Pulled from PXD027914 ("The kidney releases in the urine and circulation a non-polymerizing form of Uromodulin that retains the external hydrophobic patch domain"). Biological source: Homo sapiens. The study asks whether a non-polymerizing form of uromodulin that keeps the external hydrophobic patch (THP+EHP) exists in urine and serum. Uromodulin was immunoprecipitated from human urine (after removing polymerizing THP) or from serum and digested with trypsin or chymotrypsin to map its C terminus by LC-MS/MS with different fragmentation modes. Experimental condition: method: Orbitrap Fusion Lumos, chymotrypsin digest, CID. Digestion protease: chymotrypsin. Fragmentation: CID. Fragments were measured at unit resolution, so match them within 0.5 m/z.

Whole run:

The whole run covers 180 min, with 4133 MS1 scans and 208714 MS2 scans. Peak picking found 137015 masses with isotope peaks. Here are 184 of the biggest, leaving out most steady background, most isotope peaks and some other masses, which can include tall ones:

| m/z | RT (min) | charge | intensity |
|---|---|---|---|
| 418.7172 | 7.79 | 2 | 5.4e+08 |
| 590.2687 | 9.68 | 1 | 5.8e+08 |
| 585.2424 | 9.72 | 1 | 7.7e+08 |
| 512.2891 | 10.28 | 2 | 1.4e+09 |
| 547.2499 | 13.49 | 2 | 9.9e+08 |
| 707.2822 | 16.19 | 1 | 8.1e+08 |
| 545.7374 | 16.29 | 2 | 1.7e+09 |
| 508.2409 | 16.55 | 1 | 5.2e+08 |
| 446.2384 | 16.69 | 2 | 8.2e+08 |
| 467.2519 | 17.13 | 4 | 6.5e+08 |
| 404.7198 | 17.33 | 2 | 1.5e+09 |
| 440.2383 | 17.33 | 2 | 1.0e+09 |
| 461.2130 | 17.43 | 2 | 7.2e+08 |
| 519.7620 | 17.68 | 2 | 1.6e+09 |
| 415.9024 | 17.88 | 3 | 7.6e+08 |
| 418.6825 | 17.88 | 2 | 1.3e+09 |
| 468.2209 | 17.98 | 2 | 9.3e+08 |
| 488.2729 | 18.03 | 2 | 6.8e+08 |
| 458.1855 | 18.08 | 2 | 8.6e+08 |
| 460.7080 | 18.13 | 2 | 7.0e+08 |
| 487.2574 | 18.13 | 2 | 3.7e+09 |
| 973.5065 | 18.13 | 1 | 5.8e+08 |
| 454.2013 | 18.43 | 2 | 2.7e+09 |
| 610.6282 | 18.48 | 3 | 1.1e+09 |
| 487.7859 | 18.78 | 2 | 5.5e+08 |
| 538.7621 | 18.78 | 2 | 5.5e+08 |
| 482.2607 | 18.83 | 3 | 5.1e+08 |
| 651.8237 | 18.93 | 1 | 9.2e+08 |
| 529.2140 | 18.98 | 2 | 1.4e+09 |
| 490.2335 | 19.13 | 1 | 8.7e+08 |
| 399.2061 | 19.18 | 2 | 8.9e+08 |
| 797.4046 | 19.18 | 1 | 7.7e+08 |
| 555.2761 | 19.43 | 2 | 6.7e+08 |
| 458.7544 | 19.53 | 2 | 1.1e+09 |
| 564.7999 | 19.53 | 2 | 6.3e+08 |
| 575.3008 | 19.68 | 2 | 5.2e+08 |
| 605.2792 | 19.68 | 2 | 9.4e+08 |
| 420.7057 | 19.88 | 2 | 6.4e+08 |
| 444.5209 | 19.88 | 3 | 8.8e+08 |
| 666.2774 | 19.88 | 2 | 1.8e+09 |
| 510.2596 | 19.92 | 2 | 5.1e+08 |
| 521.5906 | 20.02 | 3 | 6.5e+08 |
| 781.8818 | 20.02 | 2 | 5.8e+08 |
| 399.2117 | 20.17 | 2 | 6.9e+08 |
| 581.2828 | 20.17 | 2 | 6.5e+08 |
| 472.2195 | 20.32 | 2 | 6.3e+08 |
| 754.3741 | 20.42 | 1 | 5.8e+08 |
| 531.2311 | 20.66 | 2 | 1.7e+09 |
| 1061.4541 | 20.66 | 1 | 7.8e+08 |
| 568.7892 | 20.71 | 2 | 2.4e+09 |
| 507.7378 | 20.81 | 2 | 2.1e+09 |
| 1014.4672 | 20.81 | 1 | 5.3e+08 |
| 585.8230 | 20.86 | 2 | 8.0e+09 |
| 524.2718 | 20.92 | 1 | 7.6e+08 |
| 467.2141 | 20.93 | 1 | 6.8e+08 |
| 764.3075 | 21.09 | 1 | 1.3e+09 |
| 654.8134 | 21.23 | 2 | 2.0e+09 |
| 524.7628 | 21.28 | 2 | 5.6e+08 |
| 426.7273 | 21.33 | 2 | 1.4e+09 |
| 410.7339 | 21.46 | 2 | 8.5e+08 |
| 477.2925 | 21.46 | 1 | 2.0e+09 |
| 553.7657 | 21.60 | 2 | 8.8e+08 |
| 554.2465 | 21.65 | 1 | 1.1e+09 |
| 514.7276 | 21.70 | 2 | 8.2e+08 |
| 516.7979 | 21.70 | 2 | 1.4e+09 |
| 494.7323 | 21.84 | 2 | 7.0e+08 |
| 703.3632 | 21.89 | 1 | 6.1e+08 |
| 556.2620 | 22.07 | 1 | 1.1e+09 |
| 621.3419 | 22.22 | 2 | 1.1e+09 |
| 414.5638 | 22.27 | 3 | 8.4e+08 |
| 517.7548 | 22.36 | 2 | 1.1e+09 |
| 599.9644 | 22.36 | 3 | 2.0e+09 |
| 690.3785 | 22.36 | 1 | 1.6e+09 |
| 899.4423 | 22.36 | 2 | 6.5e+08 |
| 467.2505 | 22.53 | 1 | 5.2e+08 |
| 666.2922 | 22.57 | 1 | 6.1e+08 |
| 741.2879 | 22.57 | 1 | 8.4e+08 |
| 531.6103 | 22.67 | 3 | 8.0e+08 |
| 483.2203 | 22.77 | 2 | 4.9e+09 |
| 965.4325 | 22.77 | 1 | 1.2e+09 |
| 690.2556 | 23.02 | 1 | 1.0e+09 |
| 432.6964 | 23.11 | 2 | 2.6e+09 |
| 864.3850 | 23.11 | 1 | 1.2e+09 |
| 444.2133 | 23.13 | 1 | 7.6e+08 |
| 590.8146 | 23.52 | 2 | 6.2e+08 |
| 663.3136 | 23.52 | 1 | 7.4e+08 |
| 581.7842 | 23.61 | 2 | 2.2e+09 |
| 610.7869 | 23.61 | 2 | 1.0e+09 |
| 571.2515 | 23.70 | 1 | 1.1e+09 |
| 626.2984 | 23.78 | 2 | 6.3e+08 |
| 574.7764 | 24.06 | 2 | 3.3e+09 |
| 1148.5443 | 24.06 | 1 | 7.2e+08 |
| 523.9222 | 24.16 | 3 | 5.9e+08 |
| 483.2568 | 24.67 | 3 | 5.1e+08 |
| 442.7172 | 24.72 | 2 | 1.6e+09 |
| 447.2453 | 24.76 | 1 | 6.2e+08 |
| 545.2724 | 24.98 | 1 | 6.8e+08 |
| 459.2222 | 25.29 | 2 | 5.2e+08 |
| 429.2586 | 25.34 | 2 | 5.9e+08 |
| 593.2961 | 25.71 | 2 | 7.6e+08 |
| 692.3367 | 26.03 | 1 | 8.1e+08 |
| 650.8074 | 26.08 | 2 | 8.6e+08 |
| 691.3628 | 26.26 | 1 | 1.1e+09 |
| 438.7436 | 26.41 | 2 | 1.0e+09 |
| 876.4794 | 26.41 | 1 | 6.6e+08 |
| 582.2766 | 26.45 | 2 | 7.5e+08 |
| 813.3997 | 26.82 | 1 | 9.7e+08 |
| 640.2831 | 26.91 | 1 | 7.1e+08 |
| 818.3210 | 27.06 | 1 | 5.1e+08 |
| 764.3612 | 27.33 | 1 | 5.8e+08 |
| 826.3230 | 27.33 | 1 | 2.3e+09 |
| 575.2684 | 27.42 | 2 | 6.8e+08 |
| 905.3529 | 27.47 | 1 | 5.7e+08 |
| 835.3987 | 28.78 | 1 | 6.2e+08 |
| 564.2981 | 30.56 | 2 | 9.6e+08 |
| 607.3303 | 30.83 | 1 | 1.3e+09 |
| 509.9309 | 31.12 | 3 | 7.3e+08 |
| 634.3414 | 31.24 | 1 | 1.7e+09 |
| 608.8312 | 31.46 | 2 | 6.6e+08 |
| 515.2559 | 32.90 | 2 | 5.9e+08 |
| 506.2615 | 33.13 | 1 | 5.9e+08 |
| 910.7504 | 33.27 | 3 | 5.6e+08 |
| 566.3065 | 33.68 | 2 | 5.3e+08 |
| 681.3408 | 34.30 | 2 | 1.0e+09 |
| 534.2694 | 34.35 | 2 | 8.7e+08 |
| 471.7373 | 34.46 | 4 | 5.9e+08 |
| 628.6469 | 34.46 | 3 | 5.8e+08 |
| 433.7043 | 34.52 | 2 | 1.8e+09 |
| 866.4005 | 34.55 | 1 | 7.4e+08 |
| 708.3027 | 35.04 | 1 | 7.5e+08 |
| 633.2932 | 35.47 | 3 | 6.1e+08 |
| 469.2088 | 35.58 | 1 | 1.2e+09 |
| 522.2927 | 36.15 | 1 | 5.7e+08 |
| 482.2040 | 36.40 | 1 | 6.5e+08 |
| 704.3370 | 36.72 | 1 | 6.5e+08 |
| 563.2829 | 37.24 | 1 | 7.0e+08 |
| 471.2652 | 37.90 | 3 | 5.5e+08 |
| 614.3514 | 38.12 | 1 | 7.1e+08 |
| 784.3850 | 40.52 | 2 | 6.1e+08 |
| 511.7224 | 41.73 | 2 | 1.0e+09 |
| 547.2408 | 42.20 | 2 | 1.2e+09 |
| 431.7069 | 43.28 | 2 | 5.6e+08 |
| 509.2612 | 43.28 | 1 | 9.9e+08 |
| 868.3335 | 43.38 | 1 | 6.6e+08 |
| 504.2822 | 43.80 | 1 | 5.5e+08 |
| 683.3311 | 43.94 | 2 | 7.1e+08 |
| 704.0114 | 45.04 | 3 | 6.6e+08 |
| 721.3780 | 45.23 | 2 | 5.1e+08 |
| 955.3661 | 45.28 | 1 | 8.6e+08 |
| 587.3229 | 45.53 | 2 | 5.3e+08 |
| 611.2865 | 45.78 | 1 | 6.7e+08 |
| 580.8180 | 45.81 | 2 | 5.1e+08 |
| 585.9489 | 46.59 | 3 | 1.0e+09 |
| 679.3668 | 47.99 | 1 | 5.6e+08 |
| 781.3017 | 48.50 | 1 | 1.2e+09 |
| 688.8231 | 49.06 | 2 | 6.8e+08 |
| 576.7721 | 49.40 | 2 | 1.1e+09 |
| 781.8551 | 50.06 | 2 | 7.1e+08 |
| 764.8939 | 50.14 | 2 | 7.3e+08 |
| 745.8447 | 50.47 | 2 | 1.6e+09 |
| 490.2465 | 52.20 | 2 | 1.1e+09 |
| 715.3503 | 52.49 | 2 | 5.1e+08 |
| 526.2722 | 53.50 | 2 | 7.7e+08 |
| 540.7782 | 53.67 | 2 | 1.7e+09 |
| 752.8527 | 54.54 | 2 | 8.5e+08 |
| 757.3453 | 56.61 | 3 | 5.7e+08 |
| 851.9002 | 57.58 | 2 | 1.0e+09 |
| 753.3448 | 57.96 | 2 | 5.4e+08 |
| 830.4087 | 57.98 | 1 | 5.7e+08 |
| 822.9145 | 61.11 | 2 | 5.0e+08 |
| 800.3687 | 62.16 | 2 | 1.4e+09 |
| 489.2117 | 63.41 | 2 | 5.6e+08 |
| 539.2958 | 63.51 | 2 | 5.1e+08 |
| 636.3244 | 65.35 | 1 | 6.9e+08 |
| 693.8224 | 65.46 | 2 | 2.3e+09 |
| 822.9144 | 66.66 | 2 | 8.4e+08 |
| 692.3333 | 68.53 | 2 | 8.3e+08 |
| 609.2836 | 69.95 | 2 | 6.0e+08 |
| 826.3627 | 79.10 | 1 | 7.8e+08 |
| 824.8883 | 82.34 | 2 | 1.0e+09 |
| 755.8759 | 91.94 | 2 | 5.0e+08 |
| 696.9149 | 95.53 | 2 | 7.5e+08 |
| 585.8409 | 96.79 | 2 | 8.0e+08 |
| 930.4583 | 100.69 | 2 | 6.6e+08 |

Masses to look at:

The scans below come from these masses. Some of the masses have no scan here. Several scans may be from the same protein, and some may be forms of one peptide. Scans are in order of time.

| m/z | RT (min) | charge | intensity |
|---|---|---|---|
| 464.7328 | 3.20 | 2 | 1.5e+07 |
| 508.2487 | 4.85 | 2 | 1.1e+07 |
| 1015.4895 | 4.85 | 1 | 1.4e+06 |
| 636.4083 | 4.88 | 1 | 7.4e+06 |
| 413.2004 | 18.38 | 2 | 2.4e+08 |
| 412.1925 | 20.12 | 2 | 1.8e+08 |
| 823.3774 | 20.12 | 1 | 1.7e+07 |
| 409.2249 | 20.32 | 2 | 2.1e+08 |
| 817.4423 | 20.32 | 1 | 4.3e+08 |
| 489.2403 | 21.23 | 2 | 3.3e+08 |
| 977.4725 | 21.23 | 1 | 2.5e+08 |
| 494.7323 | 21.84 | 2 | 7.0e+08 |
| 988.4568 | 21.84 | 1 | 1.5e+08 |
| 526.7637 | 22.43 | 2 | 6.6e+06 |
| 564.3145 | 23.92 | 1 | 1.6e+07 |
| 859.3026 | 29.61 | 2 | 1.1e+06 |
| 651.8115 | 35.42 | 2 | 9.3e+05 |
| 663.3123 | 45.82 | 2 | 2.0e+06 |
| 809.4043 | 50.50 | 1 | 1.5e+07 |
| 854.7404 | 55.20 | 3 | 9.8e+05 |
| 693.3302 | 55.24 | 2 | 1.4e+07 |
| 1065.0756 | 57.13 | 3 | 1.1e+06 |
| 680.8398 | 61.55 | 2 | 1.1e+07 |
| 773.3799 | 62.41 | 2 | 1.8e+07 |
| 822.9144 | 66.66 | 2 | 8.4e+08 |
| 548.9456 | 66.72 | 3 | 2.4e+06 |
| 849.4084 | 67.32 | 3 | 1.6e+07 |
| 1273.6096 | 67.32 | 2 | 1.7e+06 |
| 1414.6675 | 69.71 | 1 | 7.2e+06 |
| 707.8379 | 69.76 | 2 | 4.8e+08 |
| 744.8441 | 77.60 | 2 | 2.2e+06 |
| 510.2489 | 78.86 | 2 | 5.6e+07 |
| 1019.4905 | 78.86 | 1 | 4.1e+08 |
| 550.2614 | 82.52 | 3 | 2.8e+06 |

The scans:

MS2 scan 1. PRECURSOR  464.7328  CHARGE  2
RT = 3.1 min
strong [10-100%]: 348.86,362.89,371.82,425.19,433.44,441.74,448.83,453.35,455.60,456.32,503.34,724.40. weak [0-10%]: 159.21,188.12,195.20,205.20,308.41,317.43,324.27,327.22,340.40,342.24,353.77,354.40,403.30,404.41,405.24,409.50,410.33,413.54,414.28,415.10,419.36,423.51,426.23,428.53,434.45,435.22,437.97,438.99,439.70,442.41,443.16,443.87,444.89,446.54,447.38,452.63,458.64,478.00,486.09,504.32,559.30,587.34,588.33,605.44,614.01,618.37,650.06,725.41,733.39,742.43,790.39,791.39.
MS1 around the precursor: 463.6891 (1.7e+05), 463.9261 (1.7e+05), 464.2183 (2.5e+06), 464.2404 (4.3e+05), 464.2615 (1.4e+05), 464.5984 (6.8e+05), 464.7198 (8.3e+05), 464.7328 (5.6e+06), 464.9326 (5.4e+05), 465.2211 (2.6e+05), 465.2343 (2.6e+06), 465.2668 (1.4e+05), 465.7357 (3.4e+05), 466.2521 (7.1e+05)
Assignment: RKAC(+57.02)AHW - leaning
Source protein: Uromodulin (UMOD, P07911), if the peptide is right
Annotation:
| m/z | ion |
|---|---|
| 362.89 | b6++ |
| 455.60 | p-H2O++ |
| 724.40 | b6+ |
| 587.34 | b5+ |
| 342.24 | y2+ |
| 725.41 | b6+ M+1 |
| 205.20 | y1+ |
| 159.21 | W immonium |
| 588.33 | b5+ M+1 |

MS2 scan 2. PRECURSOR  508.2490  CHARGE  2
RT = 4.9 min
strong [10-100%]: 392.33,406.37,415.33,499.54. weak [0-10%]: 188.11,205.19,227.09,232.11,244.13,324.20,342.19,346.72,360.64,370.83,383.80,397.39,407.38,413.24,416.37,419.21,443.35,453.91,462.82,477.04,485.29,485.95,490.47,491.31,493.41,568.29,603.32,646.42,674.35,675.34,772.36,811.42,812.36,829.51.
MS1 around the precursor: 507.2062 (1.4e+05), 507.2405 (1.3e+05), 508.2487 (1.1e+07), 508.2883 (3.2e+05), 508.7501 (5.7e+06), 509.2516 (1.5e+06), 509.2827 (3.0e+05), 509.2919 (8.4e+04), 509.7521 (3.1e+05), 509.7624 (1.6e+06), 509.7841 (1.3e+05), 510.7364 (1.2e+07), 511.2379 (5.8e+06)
Assignment: SRKAC(+57.02)AHW - confident
Source protein: Uromodulin (UMOD, P07911)
Annotation:
| m/z | ion |
|---|---|
| 406.37 | b7++ |
| 415.33 | a4+ |
| 499.54 | p-H2O++ |
| 674.35 | b6+ |
| 811.42 | b7+ |
| 342.19 | y2+ |
| 772.36 | y6+ |
| 188.11 | y1-NH3+ |
| 812.36 | b7+ M+1 |
| 646.42 | a6+ |
| 603.32 | b5+ |
| 675.34 | b6+ M+1 |
| 413.24 | y3+ |

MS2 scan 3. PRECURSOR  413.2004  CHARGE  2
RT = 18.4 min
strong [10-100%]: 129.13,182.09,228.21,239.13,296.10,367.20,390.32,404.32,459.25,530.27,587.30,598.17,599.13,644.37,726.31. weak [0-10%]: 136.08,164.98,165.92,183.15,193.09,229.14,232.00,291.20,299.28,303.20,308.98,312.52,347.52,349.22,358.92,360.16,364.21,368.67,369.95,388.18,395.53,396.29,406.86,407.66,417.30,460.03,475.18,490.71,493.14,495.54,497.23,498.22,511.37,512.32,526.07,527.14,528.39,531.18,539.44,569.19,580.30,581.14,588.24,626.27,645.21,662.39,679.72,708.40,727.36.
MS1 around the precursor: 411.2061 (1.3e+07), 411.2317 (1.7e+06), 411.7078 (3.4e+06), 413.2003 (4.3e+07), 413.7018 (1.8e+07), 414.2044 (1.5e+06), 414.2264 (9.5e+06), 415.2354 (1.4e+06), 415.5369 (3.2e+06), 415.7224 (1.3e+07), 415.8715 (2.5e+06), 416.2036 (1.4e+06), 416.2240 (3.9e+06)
Assignment: VKAC(+57.02)AGGY - confident
Source protein: Uromodulin (UMOD, P07911)
Annotation:
| m/z | ion |
|---|---|
| 598.17 | y6+ |
| 228.21 | b2+ |
| 644.37 | b7+ |
| 530.27 | b5+ |
| 367.20 | y4+ |
| 182.09 | y1+ |
| 459.25 | b4+ |
| 587.30 | b6+ |
| 726.31 | y7+ |
| 404.32 | p-H2O++ |
| 296.10 | y3+ |
| 599.13 | y6+ M+1 |
| 239.13 | y2+ |
| 527.14 | y5+ |
| 136.08 | Y immonium |
| 299.28 | b3+ |
| 531.18 | b5+ M+1 |
| 645.21 | b7+ M+1 |
| 727.36 | y7+ M+1 |
| 512.32 | b5-H2O+ |
| 580.30 | y6-H2O+ |
| 626.27 | b7-H2O+ |
| 588.24 | b6+ M+1 |

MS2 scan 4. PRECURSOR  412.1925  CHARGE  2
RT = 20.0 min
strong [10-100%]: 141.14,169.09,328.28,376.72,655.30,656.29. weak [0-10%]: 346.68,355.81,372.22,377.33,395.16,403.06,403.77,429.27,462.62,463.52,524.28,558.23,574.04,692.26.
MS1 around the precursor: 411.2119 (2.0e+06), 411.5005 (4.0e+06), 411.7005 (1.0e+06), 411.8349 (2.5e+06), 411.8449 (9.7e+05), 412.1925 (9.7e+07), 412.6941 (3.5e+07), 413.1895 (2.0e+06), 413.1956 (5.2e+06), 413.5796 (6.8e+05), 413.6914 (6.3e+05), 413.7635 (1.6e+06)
Assignment: APPEC(+57.02)HL - confident
Source protein: Uromodulin (UMOD, P07911)
Annotation:
| m/z | ion |
|---|---|
| 655.30 | y5+ |
| 376.72 | y6++ |
| 656.29 | y5+ M+1 |
| 169.09 | b2+ |
| 328.28 | y5++ |
| 141.14 | a2+ |
| 377.33 | b4-H2O+ |
| 403.06 | p-H2O++ |
| 346.68 | b6++ |
| 429.27 | y3+ |
| 395.16 | b4+ |
| 692.26 | b6+ |

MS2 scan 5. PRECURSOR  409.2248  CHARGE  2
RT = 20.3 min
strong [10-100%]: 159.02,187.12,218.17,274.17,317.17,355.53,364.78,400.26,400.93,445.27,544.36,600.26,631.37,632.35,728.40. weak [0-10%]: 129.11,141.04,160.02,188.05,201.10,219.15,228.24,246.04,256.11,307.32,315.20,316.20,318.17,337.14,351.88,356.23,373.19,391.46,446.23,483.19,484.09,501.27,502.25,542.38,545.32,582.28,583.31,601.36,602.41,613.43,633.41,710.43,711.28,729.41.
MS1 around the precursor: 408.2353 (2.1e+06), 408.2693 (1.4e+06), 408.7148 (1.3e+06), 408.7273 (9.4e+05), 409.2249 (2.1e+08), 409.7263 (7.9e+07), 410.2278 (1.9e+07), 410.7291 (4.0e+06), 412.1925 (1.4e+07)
Assignment: DASVQVKA - confident
Source protein: Uromodulin (UMOD, P07911)
Annotation:
| m/z | ion |
|---|---|
| 400.26 | p-H2O++ |
| 631.37 | y6+ |
| 364.78 | b7++ |
| 187.12 | b2+ |
| 600.26 | b6+ |
| 632.35 | y6+ M+1 |
| 159.02 | a2+ |
| 445.27 | y4+ |
| 544.36 | y5+ |
| 218.17 | y2+ |
| 728.40 | b7+ |
| 274.17 | b3+ |
| 317.17 | y3+ |
| 373.19 | b4+ |
| 582.28 | b6-H2O+ |
| 545.32 | y5+ M+1 |
| 729.41 | b7+ M+1 |
| 501.27 | b5+ |
| 601.36 | b6+ M+1 |
| 316.20 | y6++ |
| 446.23 | y4+ M+1 |
| 710.43 | b7-H2O+ |
| 256.11 | b3-H2O+ |
| 502.25 | b5+ M+1 |

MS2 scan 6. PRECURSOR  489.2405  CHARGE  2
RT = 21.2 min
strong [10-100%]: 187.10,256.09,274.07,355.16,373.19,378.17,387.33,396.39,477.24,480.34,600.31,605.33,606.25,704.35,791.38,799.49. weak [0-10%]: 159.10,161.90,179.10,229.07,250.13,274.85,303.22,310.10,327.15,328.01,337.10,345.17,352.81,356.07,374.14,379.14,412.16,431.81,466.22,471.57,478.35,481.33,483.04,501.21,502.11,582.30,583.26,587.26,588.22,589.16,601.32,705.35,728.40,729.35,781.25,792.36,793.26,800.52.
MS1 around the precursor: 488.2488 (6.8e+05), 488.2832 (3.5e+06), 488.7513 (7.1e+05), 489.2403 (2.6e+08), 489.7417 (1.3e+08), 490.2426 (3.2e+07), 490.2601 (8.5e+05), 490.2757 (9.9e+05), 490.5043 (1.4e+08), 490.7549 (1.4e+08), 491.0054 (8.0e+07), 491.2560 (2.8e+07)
Against scan 5, this peptide measures about 160.03 Da heavier. Recurring here: scan 5's b2+, b3+, b4+, b5+, b6+ and b7+. Shifted by that mass: that scan's y2+ to 378.17 (y3+ here), y3+ to 477.24 (y4+ here), y4+ to 605.33 (y5+ here), y5+ to 704.35 (y6+ here), y6+ to 791.38 (y7+ here).
Assignment: DASVQVKAC(+57.02) - confident
Source protein: Uromodulin (UMOD, P07911)
Annotation:
| m/z | ion |
|---|---|
| 605.33 | y5+ |
| 480.34 | p-H2O++ |
| 355.16 | b4-H2O+ |
| 477.24 | y4+ |
| 378.17 | y3+ |
| 396.39 | y7++ |
| 600.31 | b6+ |
| 606.25 | y5+ M+1 |
| 704.35 | y6+ |
| 791.38 | y7+ |
| 373.19 | b4+ |
| 799.49 | b8+ |
| 274.07 | b3+ |
| 187.10 | b2+ |
| 256.09 | b3-H2O+ |
| 387.33 | y7-H2O++ |
| 582.30 | b6-H2O+ |
| 250.13 | y2+ |
| 501.21 | b5+ |
| 588.22 | y5-NH3+ |
| 356.07 | b4-H2O+ M+1 |
| 179.10 | y1+ |
| 728.40 | b7+ |
| 352.81 | y6++ |
| 159.10 | a2+ |
| 478.35 | y4+ M+1 |
| 705.35 | y6+ M+1 |
| 303.22 | y5++ |
| 345.17 | a4+ |
| 601.32 | b6+ M+1 |
| 379.14 | y3+ M+1 |
| 792.36 | y7+ M+1 |
| 800.52 | b8+ M+1 |
| 729.35 | b7+ M+1 |
| 431.81 | y8++ |
| 587.26 | y5-H2O+ |
| 502.11 | b5+ M+1 |
| 589.16 | y5-NH3+ M+1 |
| 374.14 | b4+ M+1 |

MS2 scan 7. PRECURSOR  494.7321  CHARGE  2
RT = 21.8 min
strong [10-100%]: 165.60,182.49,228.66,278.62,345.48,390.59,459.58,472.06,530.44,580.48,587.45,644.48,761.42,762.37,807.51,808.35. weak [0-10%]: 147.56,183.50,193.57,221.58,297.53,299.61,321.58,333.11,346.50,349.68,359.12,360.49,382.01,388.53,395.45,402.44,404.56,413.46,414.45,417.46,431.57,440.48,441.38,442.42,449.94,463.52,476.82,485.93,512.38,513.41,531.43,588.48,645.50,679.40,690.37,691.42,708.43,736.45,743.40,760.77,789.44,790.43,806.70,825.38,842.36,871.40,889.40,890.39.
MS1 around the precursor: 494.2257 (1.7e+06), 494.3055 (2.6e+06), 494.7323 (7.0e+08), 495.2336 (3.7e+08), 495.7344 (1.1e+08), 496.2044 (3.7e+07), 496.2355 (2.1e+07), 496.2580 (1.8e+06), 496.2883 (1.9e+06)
Relative to scan 3, the neutral mass is about 163.06 Da heavier. Shared peaks include that scan's b6+, b7+ and y1+. Shifted by that mass: that scan's y2+ to 402.44 (y3+ here), y4+ to 530.44 (y5+ here), y5+ to 690.37 (y6+ here), y6+ to 761.42 (y7+ here), y7+ to 889.40 (y8+ here).
Assignment: VKAC(+57.02)AGGYY - confident
Source protein: Uromodulin (UMOD, P07911)
Annotation:
| m/z | ion |
|---|---|
| 807.51 | b8+ |
| 761.42 | y7+ |
| 530.44 | y5+ |
| 459.58 | y4+ or b4+ |
| 808.35 | b8+ M+1 |
| 182.49 | y1+ |
| 644.48 | b7+ |
| 762.37 | y7+ M+1 |
| 345.48 | y2+ |
| 587.45 | b6+ |
| 889.40 | y8+ |
| 404.56 | b8++ |
| 531.43 | y5+ M+1 |
| 690.37 | y6+ |
| 402.44 | y3+ |
| 645.50 | b7+ M+1 |
| 789.44 | b8-H2O+ |
| 890.39 | y8+ M+1 |
| 513.41 | b5-NH3+ |
| 588.48 | b6+ M+1 |
| 790.43 | b8-H2O+ M+1 |
| 691.42 | y6+ M+1 |

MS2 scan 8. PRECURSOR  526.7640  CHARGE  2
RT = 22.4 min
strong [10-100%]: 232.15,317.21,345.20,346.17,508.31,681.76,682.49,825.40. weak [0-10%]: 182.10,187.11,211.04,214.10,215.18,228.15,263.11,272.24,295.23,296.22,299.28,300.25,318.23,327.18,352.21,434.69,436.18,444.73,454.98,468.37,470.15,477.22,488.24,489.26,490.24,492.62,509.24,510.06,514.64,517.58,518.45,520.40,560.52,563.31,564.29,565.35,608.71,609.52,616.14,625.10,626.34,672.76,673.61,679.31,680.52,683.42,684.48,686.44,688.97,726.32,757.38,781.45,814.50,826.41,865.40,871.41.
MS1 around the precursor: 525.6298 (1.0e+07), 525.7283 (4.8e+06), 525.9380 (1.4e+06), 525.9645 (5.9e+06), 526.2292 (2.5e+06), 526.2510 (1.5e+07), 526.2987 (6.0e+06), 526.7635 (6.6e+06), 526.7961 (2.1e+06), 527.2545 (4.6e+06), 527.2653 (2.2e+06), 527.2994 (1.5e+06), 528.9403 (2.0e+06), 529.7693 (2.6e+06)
Relative to scan 3, the neutral mass is about 227.13 Da heavier. Shared peaks include that scan's y1+ and y7+. Shifted by that mass: scan 3's b5+ to 757.38 (b7+ here), b6+ to 814.50 (b8+ here), y6+ to 825.40 (y8+ here).
Assignment: VQVKAC(+57.02)AGGY - confident
Source protein: Uromodulin (UMOD, P07911)
Annotation:
| m/z | ion |
|---|---|
| 825.40 | y8+ |
| 508.31 | b5-H2O+ |
| 517.58 | p-H2O++ |
| 327.18 | b3+ |
| 726.32 | y7+ |
| 228.15 | b2+ |
| 826.41 | y8+ M+1 |
| 182.10 | y1+ |
| 814.50 | b8+ |
| 477.22 | y9++ |
| 211.04 | b2-NH3+ |
| 757.38 | b7+ |

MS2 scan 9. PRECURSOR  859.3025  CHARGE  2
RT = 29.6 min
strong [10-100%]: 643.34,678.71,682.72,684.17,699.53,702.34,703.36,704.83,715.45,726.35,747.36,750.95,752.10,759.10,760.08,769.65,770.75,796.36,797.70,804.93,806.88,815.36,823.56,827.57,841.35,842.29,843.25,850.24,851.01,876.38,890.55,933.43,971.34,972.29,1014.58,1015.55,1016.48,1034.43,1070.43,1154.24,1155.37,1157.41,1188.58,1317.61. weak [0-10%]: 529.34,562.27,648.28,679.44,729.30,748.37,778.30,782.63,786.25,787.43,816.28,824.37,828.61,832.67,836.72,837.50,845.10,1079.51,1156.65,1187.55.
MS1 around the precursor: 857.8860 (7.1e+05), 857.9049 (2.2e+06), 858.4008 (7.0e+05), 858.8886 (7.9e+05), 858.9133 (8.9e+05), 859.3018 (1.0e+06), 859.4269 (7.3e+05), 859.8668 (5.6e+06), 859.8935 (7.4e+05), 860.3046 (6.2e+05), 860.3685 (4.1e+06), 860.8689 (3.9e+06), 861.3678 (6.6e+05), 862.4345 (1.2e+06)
Assignment: C(+57.02)TDPSSVEGTC(+57.02)EEC(+57.02)S - fairly confident
Source protein: Uromodulin (UMOD, P07911)
Annotation:
| m/z | ion |
|---|---|
| 850.24 | p-H2O++ |
| 971.34 | y8+ |
| 747.36 | b7+ |
| 842.29 | y7+ |
| 876.38 | b8+ |
| 684.17 | y5+ |
| 1034.43 | b10+ |
| 933.43 | b9+ |
| 1157.41 | y10+ |
| 1070.43 | y9+ |
| 972.29 | y8+ M+1 |
| 843.25 | y7+ M+1 |
| 648.28 | b6+ |
| 748.37 | b7+ M+1 |
| 729.30 | b7-H2O+ |

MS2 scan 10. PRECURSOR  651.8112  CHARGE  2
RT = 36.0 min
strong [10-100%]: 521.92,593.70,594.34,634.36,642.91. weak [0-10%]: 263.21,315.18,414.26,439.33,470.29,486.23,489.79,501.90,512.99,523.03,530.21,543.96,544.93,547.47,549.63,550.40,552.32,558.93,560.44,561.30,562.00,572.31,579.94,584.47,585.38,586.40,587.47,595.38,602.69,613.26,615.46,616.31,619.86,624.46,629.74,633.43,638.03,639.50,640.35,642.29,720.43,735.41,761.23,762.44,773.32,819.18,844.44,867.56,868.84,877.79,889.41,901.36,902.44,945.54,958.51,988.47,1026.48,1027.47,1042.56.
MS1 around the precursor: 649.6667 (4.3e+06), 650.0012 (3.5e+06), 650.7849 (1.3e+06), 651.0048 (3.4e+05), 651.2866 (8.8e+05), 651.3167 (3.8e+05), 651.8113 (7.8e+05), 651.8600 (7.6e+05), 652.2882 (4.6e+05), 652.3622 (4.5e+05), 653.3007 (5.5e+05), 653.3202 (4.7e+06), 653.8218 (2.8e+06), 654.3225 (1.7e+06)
Against scan 7, this peptide measures about 314.16 Da heavier. The peaks in common include that scan's y5+, y7+ and y8+. Shifted by that mass, divided by the ion's charge: scan 7's b6+ to 901.36 (b9+ here), b7+ to 958.51 (b10+ here), b8++ to 561.30 (b11++ here).
Assignment: SVQVKAC(+57.02)AGGYY - confident
Source protein: Uromodulin (UMOD, P07911)
Annotation:
| m/z | ion |
|---|---|
| 642.91 | p-H2O++ |
| 558.93 | y10++ |
| 561.30 | b11++ |
| 889.41 | y8+ |
| 761.23 | y7+ |
| 988.47 | y9+ |
| 901.36 | b9+ |
| 958.51 | b10+ |
| 414.26 | b4+ |
| 844.44 | b8+ |
| 613.26 | b6+ |
| 773.32 | b7+ |
| 530.21 | y5+ |
| 902.44 | b9+ M+1 |
| 315.18 | b3+ |

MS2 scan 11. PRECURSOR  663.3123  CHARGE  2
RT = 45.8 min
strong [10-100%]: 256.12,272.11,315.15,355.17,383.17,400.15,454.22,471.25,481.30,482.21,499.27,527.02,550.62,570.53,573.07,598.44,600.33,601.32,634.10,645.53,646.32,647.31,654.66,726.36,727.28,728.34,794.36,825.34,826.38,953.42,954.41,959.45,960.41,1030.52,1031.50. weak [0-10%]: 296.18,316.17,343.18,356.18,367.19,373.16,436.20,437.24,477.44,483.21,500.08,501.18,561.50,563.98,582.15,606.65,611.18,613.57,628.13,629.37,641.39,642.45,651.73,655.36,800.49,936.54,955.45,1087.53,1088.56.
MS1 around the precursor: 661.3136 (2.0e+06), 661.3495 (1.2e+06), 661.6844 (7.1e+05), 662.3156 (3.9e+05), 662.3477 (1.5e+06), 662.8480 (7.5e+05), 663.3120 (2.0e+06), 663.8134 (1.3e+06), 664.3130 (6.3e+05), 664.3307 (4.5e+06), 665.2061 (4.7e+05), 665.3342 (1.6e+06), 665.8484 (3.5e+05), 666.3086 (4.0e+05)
Compared with scan 8, this peptide measures about 273.10 Da heavier. The peaks in common include scan 8's y7+, y8+ and y9++. Shifted by that mass: that scan's b2+ to 501.18 (b5+ here), b3+ to 600.33 (b6+ here), b7+ to 1030.52 (b10+ here), b8+ to 1087.53 (b11+ here).
Assignment: DASVQVKAC(+57.02)AGGY - confident
Source protein: Uromodulin (UMOD, P07911)
Annotation:
| m/z | ion |
|---|---|
| 726.36 | y7+ |
| 953.42 | y9+ |
| 654.66 | p-H2O++ |
| 600.33 | b6+ |
| 825.34 | y8+ |
| 727.28 | y7+ M+1 |
| 570.53 | y11++ |
| 355.17 | b4-H2O+ |
| 959.45 | b9+ |
| 527.02 | y10++ or y5+ |
| 1030.52 | b10+ |
| 601.32 | b6+ M+1 |
| 960.41 | b9+ M+1 |
| 256.12 | b3-H2O+ |
| 501.18 | b5+ |
| 373.16 | b4+ |
| 367.19 | y4+ |
| 296.18 | y3+ |
| 1087.53 | b11+ |
| 477.44 | y9++ |
| 936.54 | y9-NH3+ |
| 1088.56 | b11+ M+1 |

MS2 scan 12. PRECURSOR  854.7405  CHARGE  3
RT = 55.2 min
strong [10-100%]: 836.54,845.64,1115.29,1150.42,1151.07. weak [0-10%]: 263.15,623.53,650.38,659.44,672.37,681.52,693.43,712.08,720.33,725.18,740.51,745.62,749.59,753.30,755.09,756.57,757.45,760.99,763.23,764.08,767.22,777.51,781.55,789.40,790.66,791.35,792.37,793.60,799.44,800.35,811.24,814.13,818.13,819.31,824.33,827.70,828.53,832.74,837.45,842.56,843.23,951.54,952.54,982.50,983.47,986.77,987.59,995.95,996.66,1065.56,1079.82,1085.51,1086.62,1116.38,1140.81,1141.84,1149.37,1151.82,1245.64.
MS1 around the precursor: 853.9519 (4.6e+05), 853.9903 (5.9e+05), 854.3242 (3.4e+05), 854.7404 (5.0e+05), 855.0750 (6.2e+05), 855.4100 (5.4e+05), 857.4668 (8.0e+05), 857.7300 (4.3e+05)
Assignment: VGQGGARMAETC(+57.02)VPVLRC(+57.02)NTAAPM(+15.99) - fairly confident
Source protein: Uromodulin (UMOD, P07911)
Annotation:
| m/z | ion |
|---|---|
| 1150.42 | b22++ |
| 1115.29 | b21++ |
| 263.15 | y2+ |
| 763.23 | y7-NH3+ |
| 814.13 | b16++ |
| 659.44 | b13++ |
| 1245.64 | y11+ |

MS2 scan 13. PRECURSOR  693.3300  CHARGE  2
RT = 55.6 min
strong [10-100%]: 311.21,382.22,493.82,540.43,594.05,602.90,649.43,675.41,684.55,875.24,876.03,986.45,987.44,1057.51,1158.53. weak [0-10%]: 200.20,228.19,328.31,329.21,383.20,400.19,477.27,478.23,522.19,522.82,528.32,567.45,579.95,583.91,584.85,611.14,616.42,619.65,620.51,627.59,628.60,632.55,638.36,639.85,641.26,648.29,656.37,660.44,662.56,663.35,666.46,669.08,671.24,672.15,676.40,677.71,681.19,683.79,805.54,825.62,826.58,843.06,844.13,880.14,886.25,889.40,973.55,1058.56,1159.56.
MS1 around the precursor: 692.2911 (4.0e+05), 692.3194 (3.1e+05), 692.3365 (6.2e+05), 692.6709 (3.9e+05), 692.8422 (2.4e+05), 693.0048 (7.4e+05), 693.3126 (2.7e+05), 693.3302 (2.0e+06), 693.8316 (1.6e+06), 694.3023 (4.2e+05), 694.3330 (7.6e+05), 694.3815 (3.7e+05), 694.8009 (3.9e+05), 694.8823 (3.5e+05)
Assignment: NLTAPPEC(+57.02)HLAY - confident
Source protein: Uromodulin (UMOD, P07911)
Annotation:
| m/z | ion |
|---|---|
| 986.45 | y8+ |
| 684.55 | p-H2O++ |
| 987.44 | y8+ M+1 |
| 382.22 | b4-H2O+ |
| 1057.51 | y9+ |
| 1158.53 | y10+ |
| 602.90 | b11++ |
| 311.21 | b3-H2O+ |
| 493.82 | y8++ |
| 627.59 | y11-H2O++ |
| 579.95 | y10++ |
| 228.19 | b2+ |
| 400.19 | b4+ |
| 663.35 | y5+ |
| 329.21 | b3+ |
| 1058.56 | y9+ M+1 |
| 1159.56 | y10+ M+1 |
| 889.40 | y7+ |
| 200.20 | a2+ |

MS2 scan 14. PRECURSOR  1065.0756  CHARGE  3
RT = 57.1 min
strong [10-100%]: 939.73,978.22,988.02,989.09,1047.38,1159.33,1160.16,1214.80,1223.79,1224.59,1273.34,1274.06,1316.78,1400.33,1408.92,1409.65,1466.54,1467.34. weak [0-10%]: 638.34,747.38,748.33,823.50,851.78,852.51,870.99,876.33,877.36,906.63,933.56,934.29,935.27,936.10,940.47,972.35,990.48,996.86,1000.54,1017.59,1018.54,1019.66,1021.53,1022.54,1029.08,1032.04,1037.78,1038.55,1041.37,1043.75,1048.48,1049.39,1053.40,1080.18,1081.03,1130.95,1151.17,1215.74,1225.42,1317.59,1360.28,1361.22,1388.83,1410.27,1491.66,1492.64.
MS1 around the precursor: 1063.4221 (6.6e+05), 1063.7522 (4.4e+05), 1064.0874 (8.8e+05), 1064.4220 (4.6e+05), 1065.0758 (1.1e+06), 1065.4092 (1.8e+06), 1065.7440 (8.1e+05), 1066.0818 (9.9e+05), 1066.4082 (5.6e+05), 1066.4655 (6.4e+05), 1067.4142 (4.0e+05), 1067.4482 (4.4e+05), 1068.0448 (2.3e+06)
Assignment: C(+57.02)TDPSSVEGTC(+57.02)EEC(+57.02)SIDEDC(+57.02)KSNN(+0.98)GRW - leaning; else C(+57.02)TDPSSVEGTC(+57.02)EEC(+57.02)SIDEDC(+57.02)KSN(+0.98)NGRW - doubtful
These differ only in where the modification sits.
Source protein: Uromodulin (UMOD, P07911)
Annotation (top candidate):
| m/z | ion |
|---|---|
| 1223.79 | y20++ |
| 1159.33 | y19++ |
| 939.73 | y24+++ |
| 1408.92 | y24++ |
| 1466.54 | y25++ |
| 978.22 | y25+++ |
| 1273.34 | y21++ |
| 1400.33 | y24-H2O++ |
| 1316.78 | y22++ |
| 747.38 | b7+ |
| 1130.95 | y18++ |
| 1022.54 | y8+ |
| 876.33 | b8+ |
| 748.33 | b7+ M+1 |
| 936.10 | y15++ |
| 1000.54 | y16++ |

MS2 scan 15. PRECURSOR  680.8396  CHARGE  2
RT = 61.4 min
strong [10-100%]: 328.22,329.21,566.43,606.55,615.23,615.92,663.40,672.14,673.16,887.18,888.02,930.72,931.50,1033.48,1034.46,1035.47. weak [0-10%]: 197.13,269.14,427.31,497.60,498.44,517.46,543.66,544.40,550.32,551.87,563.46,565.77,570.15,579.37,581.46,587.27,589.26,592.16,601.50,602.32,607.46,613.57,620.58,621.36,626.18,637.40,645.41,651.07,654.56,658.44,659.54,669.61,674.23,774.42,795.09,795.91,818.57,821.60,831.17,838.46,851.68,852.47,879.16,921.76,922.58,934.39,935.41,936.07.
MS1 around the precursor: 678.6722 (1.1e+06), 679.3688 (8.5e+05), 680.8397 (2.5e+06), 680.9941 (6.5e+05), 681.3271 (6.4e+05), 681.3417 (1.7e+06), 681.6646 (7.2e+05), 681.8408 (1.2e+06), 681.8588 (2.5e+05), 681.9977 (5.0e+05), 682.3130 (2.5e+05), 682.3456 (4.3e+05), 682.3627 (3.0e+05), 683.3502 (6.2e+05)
Assignment: GGARMAETC(+57.02)VPVL - confident
Source protein: Uromodulin (UMOD, P07911)
Annotation:
| m/z | ion |
|---|---|
| 1033.48 | b10+ |
| 1034.46 | b10+ M+1 |
| 328.22 | y3+ |
| 615.23 | b12++ |
| 672.14 | p-H2O++ |
| 934.39 | b9+ |
| 774.42 | b8+ |
| 935.41 | b9+ M+1 |
| 427.31 | y4+ |
| 544.40 | b6+ |
| 587.27 | y5+ |

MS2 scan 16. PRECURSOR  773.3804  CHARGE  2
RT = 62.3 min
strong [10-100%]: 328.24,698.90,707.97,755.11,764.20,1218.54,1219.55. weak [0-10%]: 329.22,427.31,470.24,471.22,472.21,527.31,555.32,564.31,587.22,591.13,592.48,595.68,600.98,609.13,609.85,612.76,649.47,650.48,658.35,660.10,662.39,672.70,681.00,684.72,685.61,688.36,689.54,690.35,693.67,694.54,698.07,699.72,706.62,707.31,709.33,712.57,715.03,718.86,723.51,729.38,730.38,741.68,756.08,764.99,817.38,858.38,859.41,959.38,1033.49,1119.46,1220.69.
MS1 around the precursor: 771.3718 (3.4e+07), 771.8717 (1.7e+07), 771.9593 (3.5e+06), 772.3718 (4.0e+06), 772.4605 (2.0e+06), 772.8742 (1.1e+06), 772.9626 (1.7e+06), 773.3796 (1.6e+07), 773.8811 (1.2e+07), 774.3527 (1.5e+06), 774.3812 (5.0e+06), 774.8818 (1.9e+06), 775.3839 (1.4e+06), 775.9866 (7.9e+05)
Relative to scan 15, this peptide measures about 185.08 Da heavier. Recurring here: scan 15's y3+ and y4+. Moved by the same mass, divided by the ion's charge: scan 15's b6+ to 729.38 (b8+ here), b8+ to 959.38 (b10+ here), b9+ to 1119.46 (b11+ here), b10+ to 1218.54 (b12+ here), b12++ to 707.97 (b14++ here).
Assignment: GQGGARMAETC(+57.02)VPVL - confident
Source protein: Uromodulin (UMOD, P07911)
Annotation:
| m/z | ion |
|---|---|
| 1218.54 | b12+ |
| 707.97 | b14++ |
| 328.24 | y3+ |
| 1219.55 | b12+ M+1 |
| 698.90 | b14-H2O++ |
| 764.20 | p-H2O++ |
| 609.85 | b12++ |
| 658.35 | b7+ |
| 858.38 | b9+ |
| 1119.46 | b11+ |
| 688.36 | y6+ |
| 959.38 | b10+ |
| 729.38 | b8+ |
| 859.41 | b9+ M+1 |
| 427.31 | y4+ |
| 681.00 | y13++ |
| 689.54 | y6+ M+1 |
| 730.38 | b8+ M+1 |

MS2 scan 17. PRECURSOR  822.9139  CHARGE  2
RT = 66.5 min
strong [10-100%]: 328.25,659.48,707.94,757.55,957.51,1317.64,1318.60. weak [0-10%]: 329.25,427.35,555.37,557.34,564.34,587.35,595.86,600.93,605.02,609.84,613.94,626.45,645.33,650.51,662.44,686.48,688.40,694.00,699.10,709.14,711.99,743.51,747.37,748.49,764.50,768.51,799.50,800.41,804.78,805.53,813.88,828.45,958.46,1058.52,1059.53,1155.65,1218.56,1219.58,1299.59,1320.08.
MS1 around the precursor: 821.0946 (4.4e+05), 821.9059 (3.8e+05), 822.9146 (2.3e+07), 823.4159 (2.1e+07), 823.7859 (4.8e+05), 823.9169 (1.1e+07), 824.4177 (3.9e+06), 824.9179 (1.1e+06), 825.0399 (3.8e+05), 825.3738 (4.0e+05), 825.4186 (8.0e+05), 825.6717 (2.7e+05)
Against scan 16, the neutral mass is about 99.07 Da heavier. The peaks in common include scan 16's y3+, y4+ and y6+. Shifted by that mass: scan 16's b8+ to 828.45 (b9+ here), b9+ to 957.51 (b10+ here), b10+ to 1058.52 (b11+ here), b11+ to 1218.56 (b12+ here), b12+ to 1317.64 (b13+ here).
Assignment: VGQGGARMAETC(+57.02)VPVL - confident
Source protein: Uromodulin (UMOD, P07911)
Annotation:
| m/z | ion |
|---|---|
| 1317.64 | b13+ |
| 757.55 | b8+ or b15++ |
| 1318.60 | b13+ M+1 |
| 328.25 | y3+ |
| 659.48 | b13++ |
| 957.51 | b10+ |
| 707.94 | b14++ |
| 1218.56 | b12+ |
| 1058.52 | b11+ |
| 609.84 | b12++ |
| 688.40 | y6+ |
| 958.46 | b10+ M+1 |
| 813.88 | p-H2O++ |
| 828.45 | b9+ |
| 427.35 | y4+ |
| 587.35 | y5+ |
| 1219.58 | b12+ M+1 |
| 1059.53 | b11+ M+1 |
| 1299.59 | b13-H2O+ |

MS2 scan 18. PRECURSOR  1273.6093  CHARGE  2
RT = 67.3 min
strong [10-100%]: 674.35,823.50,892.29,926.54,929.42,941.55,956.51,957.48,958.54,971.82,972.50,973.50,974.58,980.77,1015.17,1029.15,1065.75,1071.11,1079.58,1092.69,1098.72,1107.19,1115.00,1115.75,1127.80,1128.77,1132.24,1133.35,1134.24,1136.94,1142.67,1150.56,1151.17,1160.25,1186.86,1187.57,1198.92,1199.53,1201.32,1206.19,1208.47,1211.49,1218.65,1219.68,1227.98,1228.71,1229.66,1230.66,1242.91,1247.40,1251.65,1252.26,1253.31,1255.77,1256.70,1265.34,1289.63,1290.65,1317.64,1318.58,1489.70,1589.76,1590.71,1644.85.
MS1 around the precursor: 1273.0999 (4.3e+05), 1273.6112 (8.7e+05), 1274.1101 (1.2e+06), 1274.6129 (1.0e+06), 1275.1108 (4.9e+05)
Against scan 17, the neutral mass is about 901.39 Da heavier. The peaks in common include that scan's b10+, b12+ and b13+. Moved by the same mass: that scan's y3+ to 1229.66 (y11+ here), y6+ to 1589.76 (y14+ here).
Assignment: VGQGGARMAETC(+57.02)VPVLRC(+57.02)NTAAPM - fairly confident
Source protein: Uromodulin (UMOD, P07911)
Annotation:
| m/z | ion |
|---|---|
| 957.48 | b10+ |
| 1229.66 | y11+ |
| 1589.76 | y14+ |
| 1590.71 | y14+ M+1 |
| 1317.64 | b13+ |
| 958.54 | b10+ M+1 |
| 1230.66 | y11+ M+1 |
| 1318.58 | b13+ M+1 |
| 929.42 | a10+ |
| 1218.65 | b12+ |

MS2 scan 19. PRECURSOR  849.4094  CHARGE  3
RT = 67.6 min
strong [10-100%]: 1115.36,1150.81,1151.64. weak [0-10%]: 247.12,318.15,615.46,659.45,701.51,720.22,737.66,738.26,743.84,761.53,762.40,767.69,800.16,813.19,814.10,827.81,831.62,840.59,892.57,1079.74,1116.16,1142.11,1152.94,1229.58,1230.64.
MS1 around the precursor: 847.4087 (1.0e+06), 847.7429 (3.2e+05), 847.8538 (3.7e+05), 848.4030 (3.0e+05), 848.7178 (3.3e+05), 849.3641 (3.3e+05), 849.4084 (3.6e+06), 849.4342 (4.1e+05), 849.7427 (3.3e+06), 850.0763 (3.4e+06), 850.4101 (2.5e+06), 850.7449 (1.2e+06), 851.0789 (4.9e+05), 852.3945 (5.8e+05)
Against scan 12, this peptide measures about 15.99 Da lighter. Recurring here: scan 12's b13++, b21++ and b22++. Moved by the same mass: that scan's y2+ to 247.12, y11+ to 1229.58.
Assignment: VGQGGARMAETC(+57.02)VPVLRC(+57.02)NTAAPM - tentative
Source protein: Uromodulin (UMOD, P07911), if the peptide is right
Annotation:
| m/z | ion |
|---|---|
| 1150.81 | b22++ |
| 1115.36 | b21++ |
| 767.69 | b22+++ |
| 247.12 | y2+ |
| 659.45 | b13++ |
| 1229.58 | y11+ |
| 1079.74 | b20++ |
| 1230.64 | y11+ M+1 |

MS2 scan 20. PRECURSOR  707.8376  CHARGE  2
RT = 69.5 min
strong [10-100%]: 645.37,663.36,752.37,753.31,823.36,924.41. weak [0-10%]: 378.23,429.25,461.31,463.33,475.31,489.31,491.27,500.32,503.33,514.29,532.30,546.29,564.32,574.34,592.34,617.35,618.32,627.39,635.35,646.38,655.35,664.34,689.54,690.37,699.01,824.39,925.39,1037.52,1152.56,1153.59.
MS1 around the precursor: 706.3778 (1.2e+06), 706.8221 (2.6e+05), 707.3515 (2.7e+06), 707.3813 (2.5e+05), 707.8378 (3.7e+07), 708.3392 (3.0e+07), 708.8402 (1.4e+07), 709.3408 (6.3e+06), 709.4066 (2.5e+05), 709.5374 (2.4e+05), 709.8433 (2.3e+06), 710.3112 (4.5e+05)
Assignment: VYN(+0.98)LTAPPEC(+57.02)HL - confident
Source protein: Uromodulin (UMOD, P07911)
Annotation:
| m/z | ion |
|---|---|
| 752.37 | y6+ |
| 663.36 | b6+ |
| 753.31 | y6+ M+1 |
| 645.37 | b6-H2O+ |
| 823.36 | y7+ |
| 924.41 | y8+ |
| 664.34 | b6+ M+1 |
| 699.01 | p-H2O++ |
| 378.23 | b3+ |
| 592.34 | b5+ |
| 574.34 | b5-H2O+ |
| 824.39 | y7+ M+1 |
| 1152.56 | y10+ |
| 635.35 | a6+ |
| 925.39 | y8+ M+1 |
| 564.32 | a5+ |
| 655.35 | y5+ |
| 1037.52 | y9+ |
| 491.27 | b4+ |
| 429.25 | y3+ |
| 1153.59 | y10+ M+1 |

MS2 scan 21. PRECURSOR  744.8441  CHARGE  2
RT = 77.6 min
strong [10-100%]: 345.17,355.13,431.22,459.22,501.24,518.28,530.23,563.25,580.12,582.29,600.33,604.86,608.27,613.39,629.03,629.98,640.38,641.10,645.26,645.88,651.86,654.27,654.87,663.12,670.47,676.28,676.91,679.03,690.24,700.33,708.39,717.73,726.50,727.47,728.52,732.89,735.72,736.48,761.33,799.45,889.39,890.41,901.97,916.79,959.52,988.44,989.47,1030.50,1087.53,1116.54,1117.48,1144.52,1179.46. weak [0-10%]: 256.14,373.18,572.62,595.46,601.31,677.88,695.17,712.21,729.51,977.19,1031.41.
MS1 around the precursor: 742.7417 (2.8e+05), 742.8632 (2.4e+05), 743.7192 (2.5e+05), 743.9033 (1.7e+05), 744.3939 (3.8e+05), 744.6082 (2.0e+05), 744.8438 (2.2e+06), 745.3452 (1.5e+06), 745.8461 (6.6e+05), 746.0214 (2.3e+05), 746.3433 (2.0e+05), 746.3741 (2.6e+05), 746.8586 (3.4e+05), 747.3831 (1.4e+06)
Against scan 11, the neutral mass is about 163.06 Da heavier. Shared peaks include that scan's b4+, b5+, b6+, b9+, b10+ and b11+. Shifted by that mass: scan 11's y3+ to 459.22 (y4+ here), y4+ to 530.23 (y5+ here), y7+ to 889.39 (y8+ here), y8+ to 988.44 (y9+ here), y9+ to 1116.54 (y10+ here).
Assignment: DASVQVKAC(+57.02)AGGYY - confident
Source protein: Uromodulin (UMOD, P07911)
Annotation:
| m/z | ion |
|---|---|
| 654.27 | b13++ |
| 889.39 | y8+ |
| 1116.54 | y10+ |
| 735.72 | p-H2O++ |
| 988.44 | y9+ |
| 600.33 | b6+ |
| 1030.50 | b10+ |
| 728.52 | b7+ |
| 959.52 | b9+ |
| 690.24 | y6+ |
| 1144.52 | b12+ |
| 890.41 | y8+ M+1 |
| 651.86 | y12++ |
| 582.29 | b6-H2O+ |
| 761.33 | y7+ |
| 355.13 | b4-H2O+ |
| 1117.48 | y10+ M+1 |
| 1087.53 | b11+ |
| 799.45 | b8+ |
| 459.22 | y4+ |
| 345.17 | y2+ |
| 530.23 | y5+ |
| 608.27 | y11++ |
| 989.47 | y9+ M+1 |
| 501.24 | b5+ |
| 256.14 | b3-H2O+ |
| 729.51 | b7+ M+1 |
| 601.31 | b6+ M+1 |
| 1031.41 | b10+ M+1 |
| 373.18 | b4+ |

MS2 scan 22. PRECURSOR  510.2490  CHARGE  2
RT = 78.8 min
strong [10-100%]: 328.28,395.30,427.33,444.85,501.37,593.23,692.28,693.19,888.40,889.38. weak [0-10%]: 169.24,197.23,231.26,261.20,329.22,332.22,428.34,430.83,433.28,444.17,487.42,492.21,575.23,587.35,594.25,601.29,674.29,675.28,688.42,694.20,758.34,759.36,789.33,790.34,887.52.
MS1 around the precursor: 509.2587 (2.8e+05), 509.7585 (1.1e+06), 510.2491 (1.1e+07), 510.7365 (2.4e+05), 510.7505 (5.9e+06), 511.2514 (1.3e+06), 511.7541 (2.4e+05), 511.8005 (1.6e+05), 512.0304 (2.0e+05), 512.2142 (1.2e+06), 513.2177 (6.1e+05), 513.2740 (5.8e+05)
Compared with scan 15, this peptide measures about 341.18 Da lighter. The peaks in common include that scan's y3+ and y4+. Moved by the same mass: that scan's b8+ to 433.28 (b4+ here), b9+ to 593.23 (b5+ here), b10+ to 692.28 (b6+ here).
Assignment: MAETC(+57.02)VPVL - fairly confident
Source protein: Uromodulin (UMOD, P07911)
Annotation:
| m/z | ion |
|---|---|
| 692.28 | b6+ |
| 328.28 | y3+ |
| 888.40 | y8+ or b8+ |
| 693.19 | b6+ M+1 |
| 501.37 | p-H2O++ |
| 427.33 | y4+ |
| 593.23 | b5+ |
| 789.33 | b7+ |
| 674.29 | b6-H2O+ |
| 688.42 | y6+ |
| 332.22 | b3+ |
| 594.25 | b5+ M+1 |
| 231.26 | y2+ |
| 428.34 | y4+ M+1 |
| 790.34 | b7+ M+1 |
| 433.28 | b4+ |
| 575.23 | b5-H2O+ |

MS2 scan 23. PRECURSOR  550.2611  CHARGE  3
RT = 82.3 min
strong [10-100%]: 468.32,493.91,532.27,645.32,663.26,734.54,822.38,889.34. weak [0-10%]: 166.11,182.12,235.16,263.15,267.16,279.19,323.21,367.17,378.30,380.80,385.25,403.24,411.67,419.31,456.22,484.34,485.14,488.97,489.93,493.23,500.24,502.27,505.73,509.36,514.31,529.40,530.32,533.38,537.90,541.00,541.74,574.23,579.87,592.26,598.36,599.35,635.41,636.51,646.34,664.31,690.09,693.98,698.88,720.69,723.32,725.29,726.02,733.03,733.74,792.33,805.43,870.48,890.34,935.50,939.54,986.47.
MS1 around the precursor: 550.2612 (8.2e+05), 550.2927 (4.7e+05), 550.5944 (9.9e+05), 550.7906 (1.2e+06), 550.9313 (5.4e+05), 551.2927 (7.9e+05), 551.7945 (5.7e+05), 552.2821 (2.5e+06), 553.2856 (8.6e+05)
Assignment: VYN(+0.98)LTAPPEC(+57.02)HLAY - fairly confident; else VYN(+0.98)LTAPPC(+57.02)EHLAY - doubtful
The peaks leave doubt about the order of one residue pair.
Source protein: Uromodulin (UMOD, P07911)
Annotation (top candidate):
| m/z | ion |
|---|---|
| 493.91 | y8++ or b9++ |
| 734.54 | b13++ |
| 663.26 | y5+ or b6+ |
| 889.34 | y7+ |
| 645.32 | b6-H2O+ or y5-H2O+ |
| 693.98 | y12++ |
| 529.40 | y9++ |
| 182.12 | y1+ |
| 380.80 | b7++ |
| 890.34 | y7+ M+1 |

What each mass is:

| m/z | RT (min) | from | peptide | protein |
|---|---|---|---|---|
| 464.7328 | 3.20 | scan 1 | RKAC(+57.02)AHW (uncertain) | UMOD, if the peptide is right |
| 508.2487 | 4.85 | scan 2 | SRKAC(+57.02)AHW | UMOD |
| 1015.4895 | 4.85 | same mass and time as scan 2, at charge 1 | SRKAC(+57.02)AHW | UMOD |
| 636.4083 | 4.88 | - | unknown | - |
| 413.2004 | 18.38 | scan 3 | VKAC(+57.02)AGGY | UMOD |
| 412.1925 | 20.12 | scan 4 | APPEC(+57.02)HL | UMOD |
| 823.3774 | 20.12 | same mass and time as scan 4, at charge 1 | APPEC(+57.02)HL | UMOD |
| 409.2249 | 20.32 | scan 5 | DASVQVKA | UMOD |
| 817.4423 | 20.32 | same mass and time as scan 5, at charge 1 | DASVQVKA | UMOD |
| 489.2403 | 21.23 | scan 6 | DASVQVKAC(+57.02) | UMOD |
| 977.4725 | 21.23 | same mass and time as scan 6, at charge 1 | DASVQVKAC(+57.02) | UMOD |
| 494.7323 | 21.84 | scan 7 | VKAC(+57.02)AGGYY | UMOD |
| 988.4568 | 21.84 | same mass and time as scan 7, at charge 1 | VKAC(+57.02)AGGYY | UMOD |
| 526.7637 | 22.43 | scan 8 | VQVKAC(+57.02)AGGY | UMOD |
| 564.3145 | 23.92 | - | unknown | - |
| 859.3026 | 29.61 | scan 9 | C(+57.02)TDPSSVEGTC(+57.02)EEC(+57.02)S | UMOD |
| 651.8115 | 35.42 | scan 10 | SVQVKAC(+57.02)AGGYY | UMOD |
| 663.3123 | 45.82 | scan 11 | DASVQVKAC(+57.02)AGGY | UMOD |
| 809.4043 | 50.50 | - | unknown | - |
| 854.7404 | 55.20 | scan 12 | VGQGGARMAETC(+57.02)VPVLRC(+57.02)NTAAPM(+15.99) | UMOD |
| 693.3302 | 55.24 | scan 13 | NLTAPPEC(+57.02)HLAY | UMOD |
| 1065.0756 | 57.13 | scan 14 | C(+57.02)TDPSSVEGTC(+57.02)EEC(+57.02)SIDEDC(+57.02)KSNN(+0.98)GRW (site uncertain) | UMOD |
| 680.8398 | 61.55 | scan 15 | GGARMAETC(+57.02)VPVL | UMOD |
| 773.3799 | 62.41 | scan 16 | GQGGARMAETC(+57.02)VPVL | UMOD |
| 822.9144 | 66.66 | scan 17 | VGQGGARMAETC(+57.02)VPVL | UMOD |
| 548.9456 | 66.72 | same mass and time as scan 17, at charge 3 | VGQGGARMAETC(+57.02)VPVL | UMOD |
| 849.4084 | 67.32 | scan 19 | VGQGGARMAETC(+57.02)VPVLRC(+57.02)NTAAPM (uncertain) | UMOD, if the peptide is right |
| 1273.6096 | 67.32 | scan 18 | VGQGGARMAETC(+57.02)VPVLRC(+57.02)NTAAPM | UMOD |
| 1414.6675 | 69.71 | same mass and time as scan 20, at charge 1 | VYN(+0.98)LTAPPEC(+57.02)HL | UMOD |
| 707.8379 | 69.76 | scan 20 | VYN(+0.98)LTAPPEC(+57.02)HL | UMOD |
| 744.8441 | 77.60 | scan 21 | DASVQVKAC(+57.02)AGGYY | UMOD |
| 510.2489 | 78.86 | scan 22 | MAETC(+57.02)VPVL | UMOD |
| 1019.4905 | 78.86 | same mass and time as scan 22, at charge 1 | MAETC(+57.02)VPVL | UMOD |
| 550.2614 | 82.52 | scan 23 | VYN(+0.98)LTAPPEC(+57.02)HLAY | UMOD |

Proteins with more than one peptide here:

- Scans 2, 3, 4, 5, 6, 7, 8, 9, 10, 11, 12, 13, 14, 15, 16, 17, 18, 20, 21, 22 and 23: 20 peptides of Uromodulin (UMOD, P07911). These scans cover residues 206-229, 244-251 and 259-313 of its 640 residues. Scans 1 and 19 may belong here too.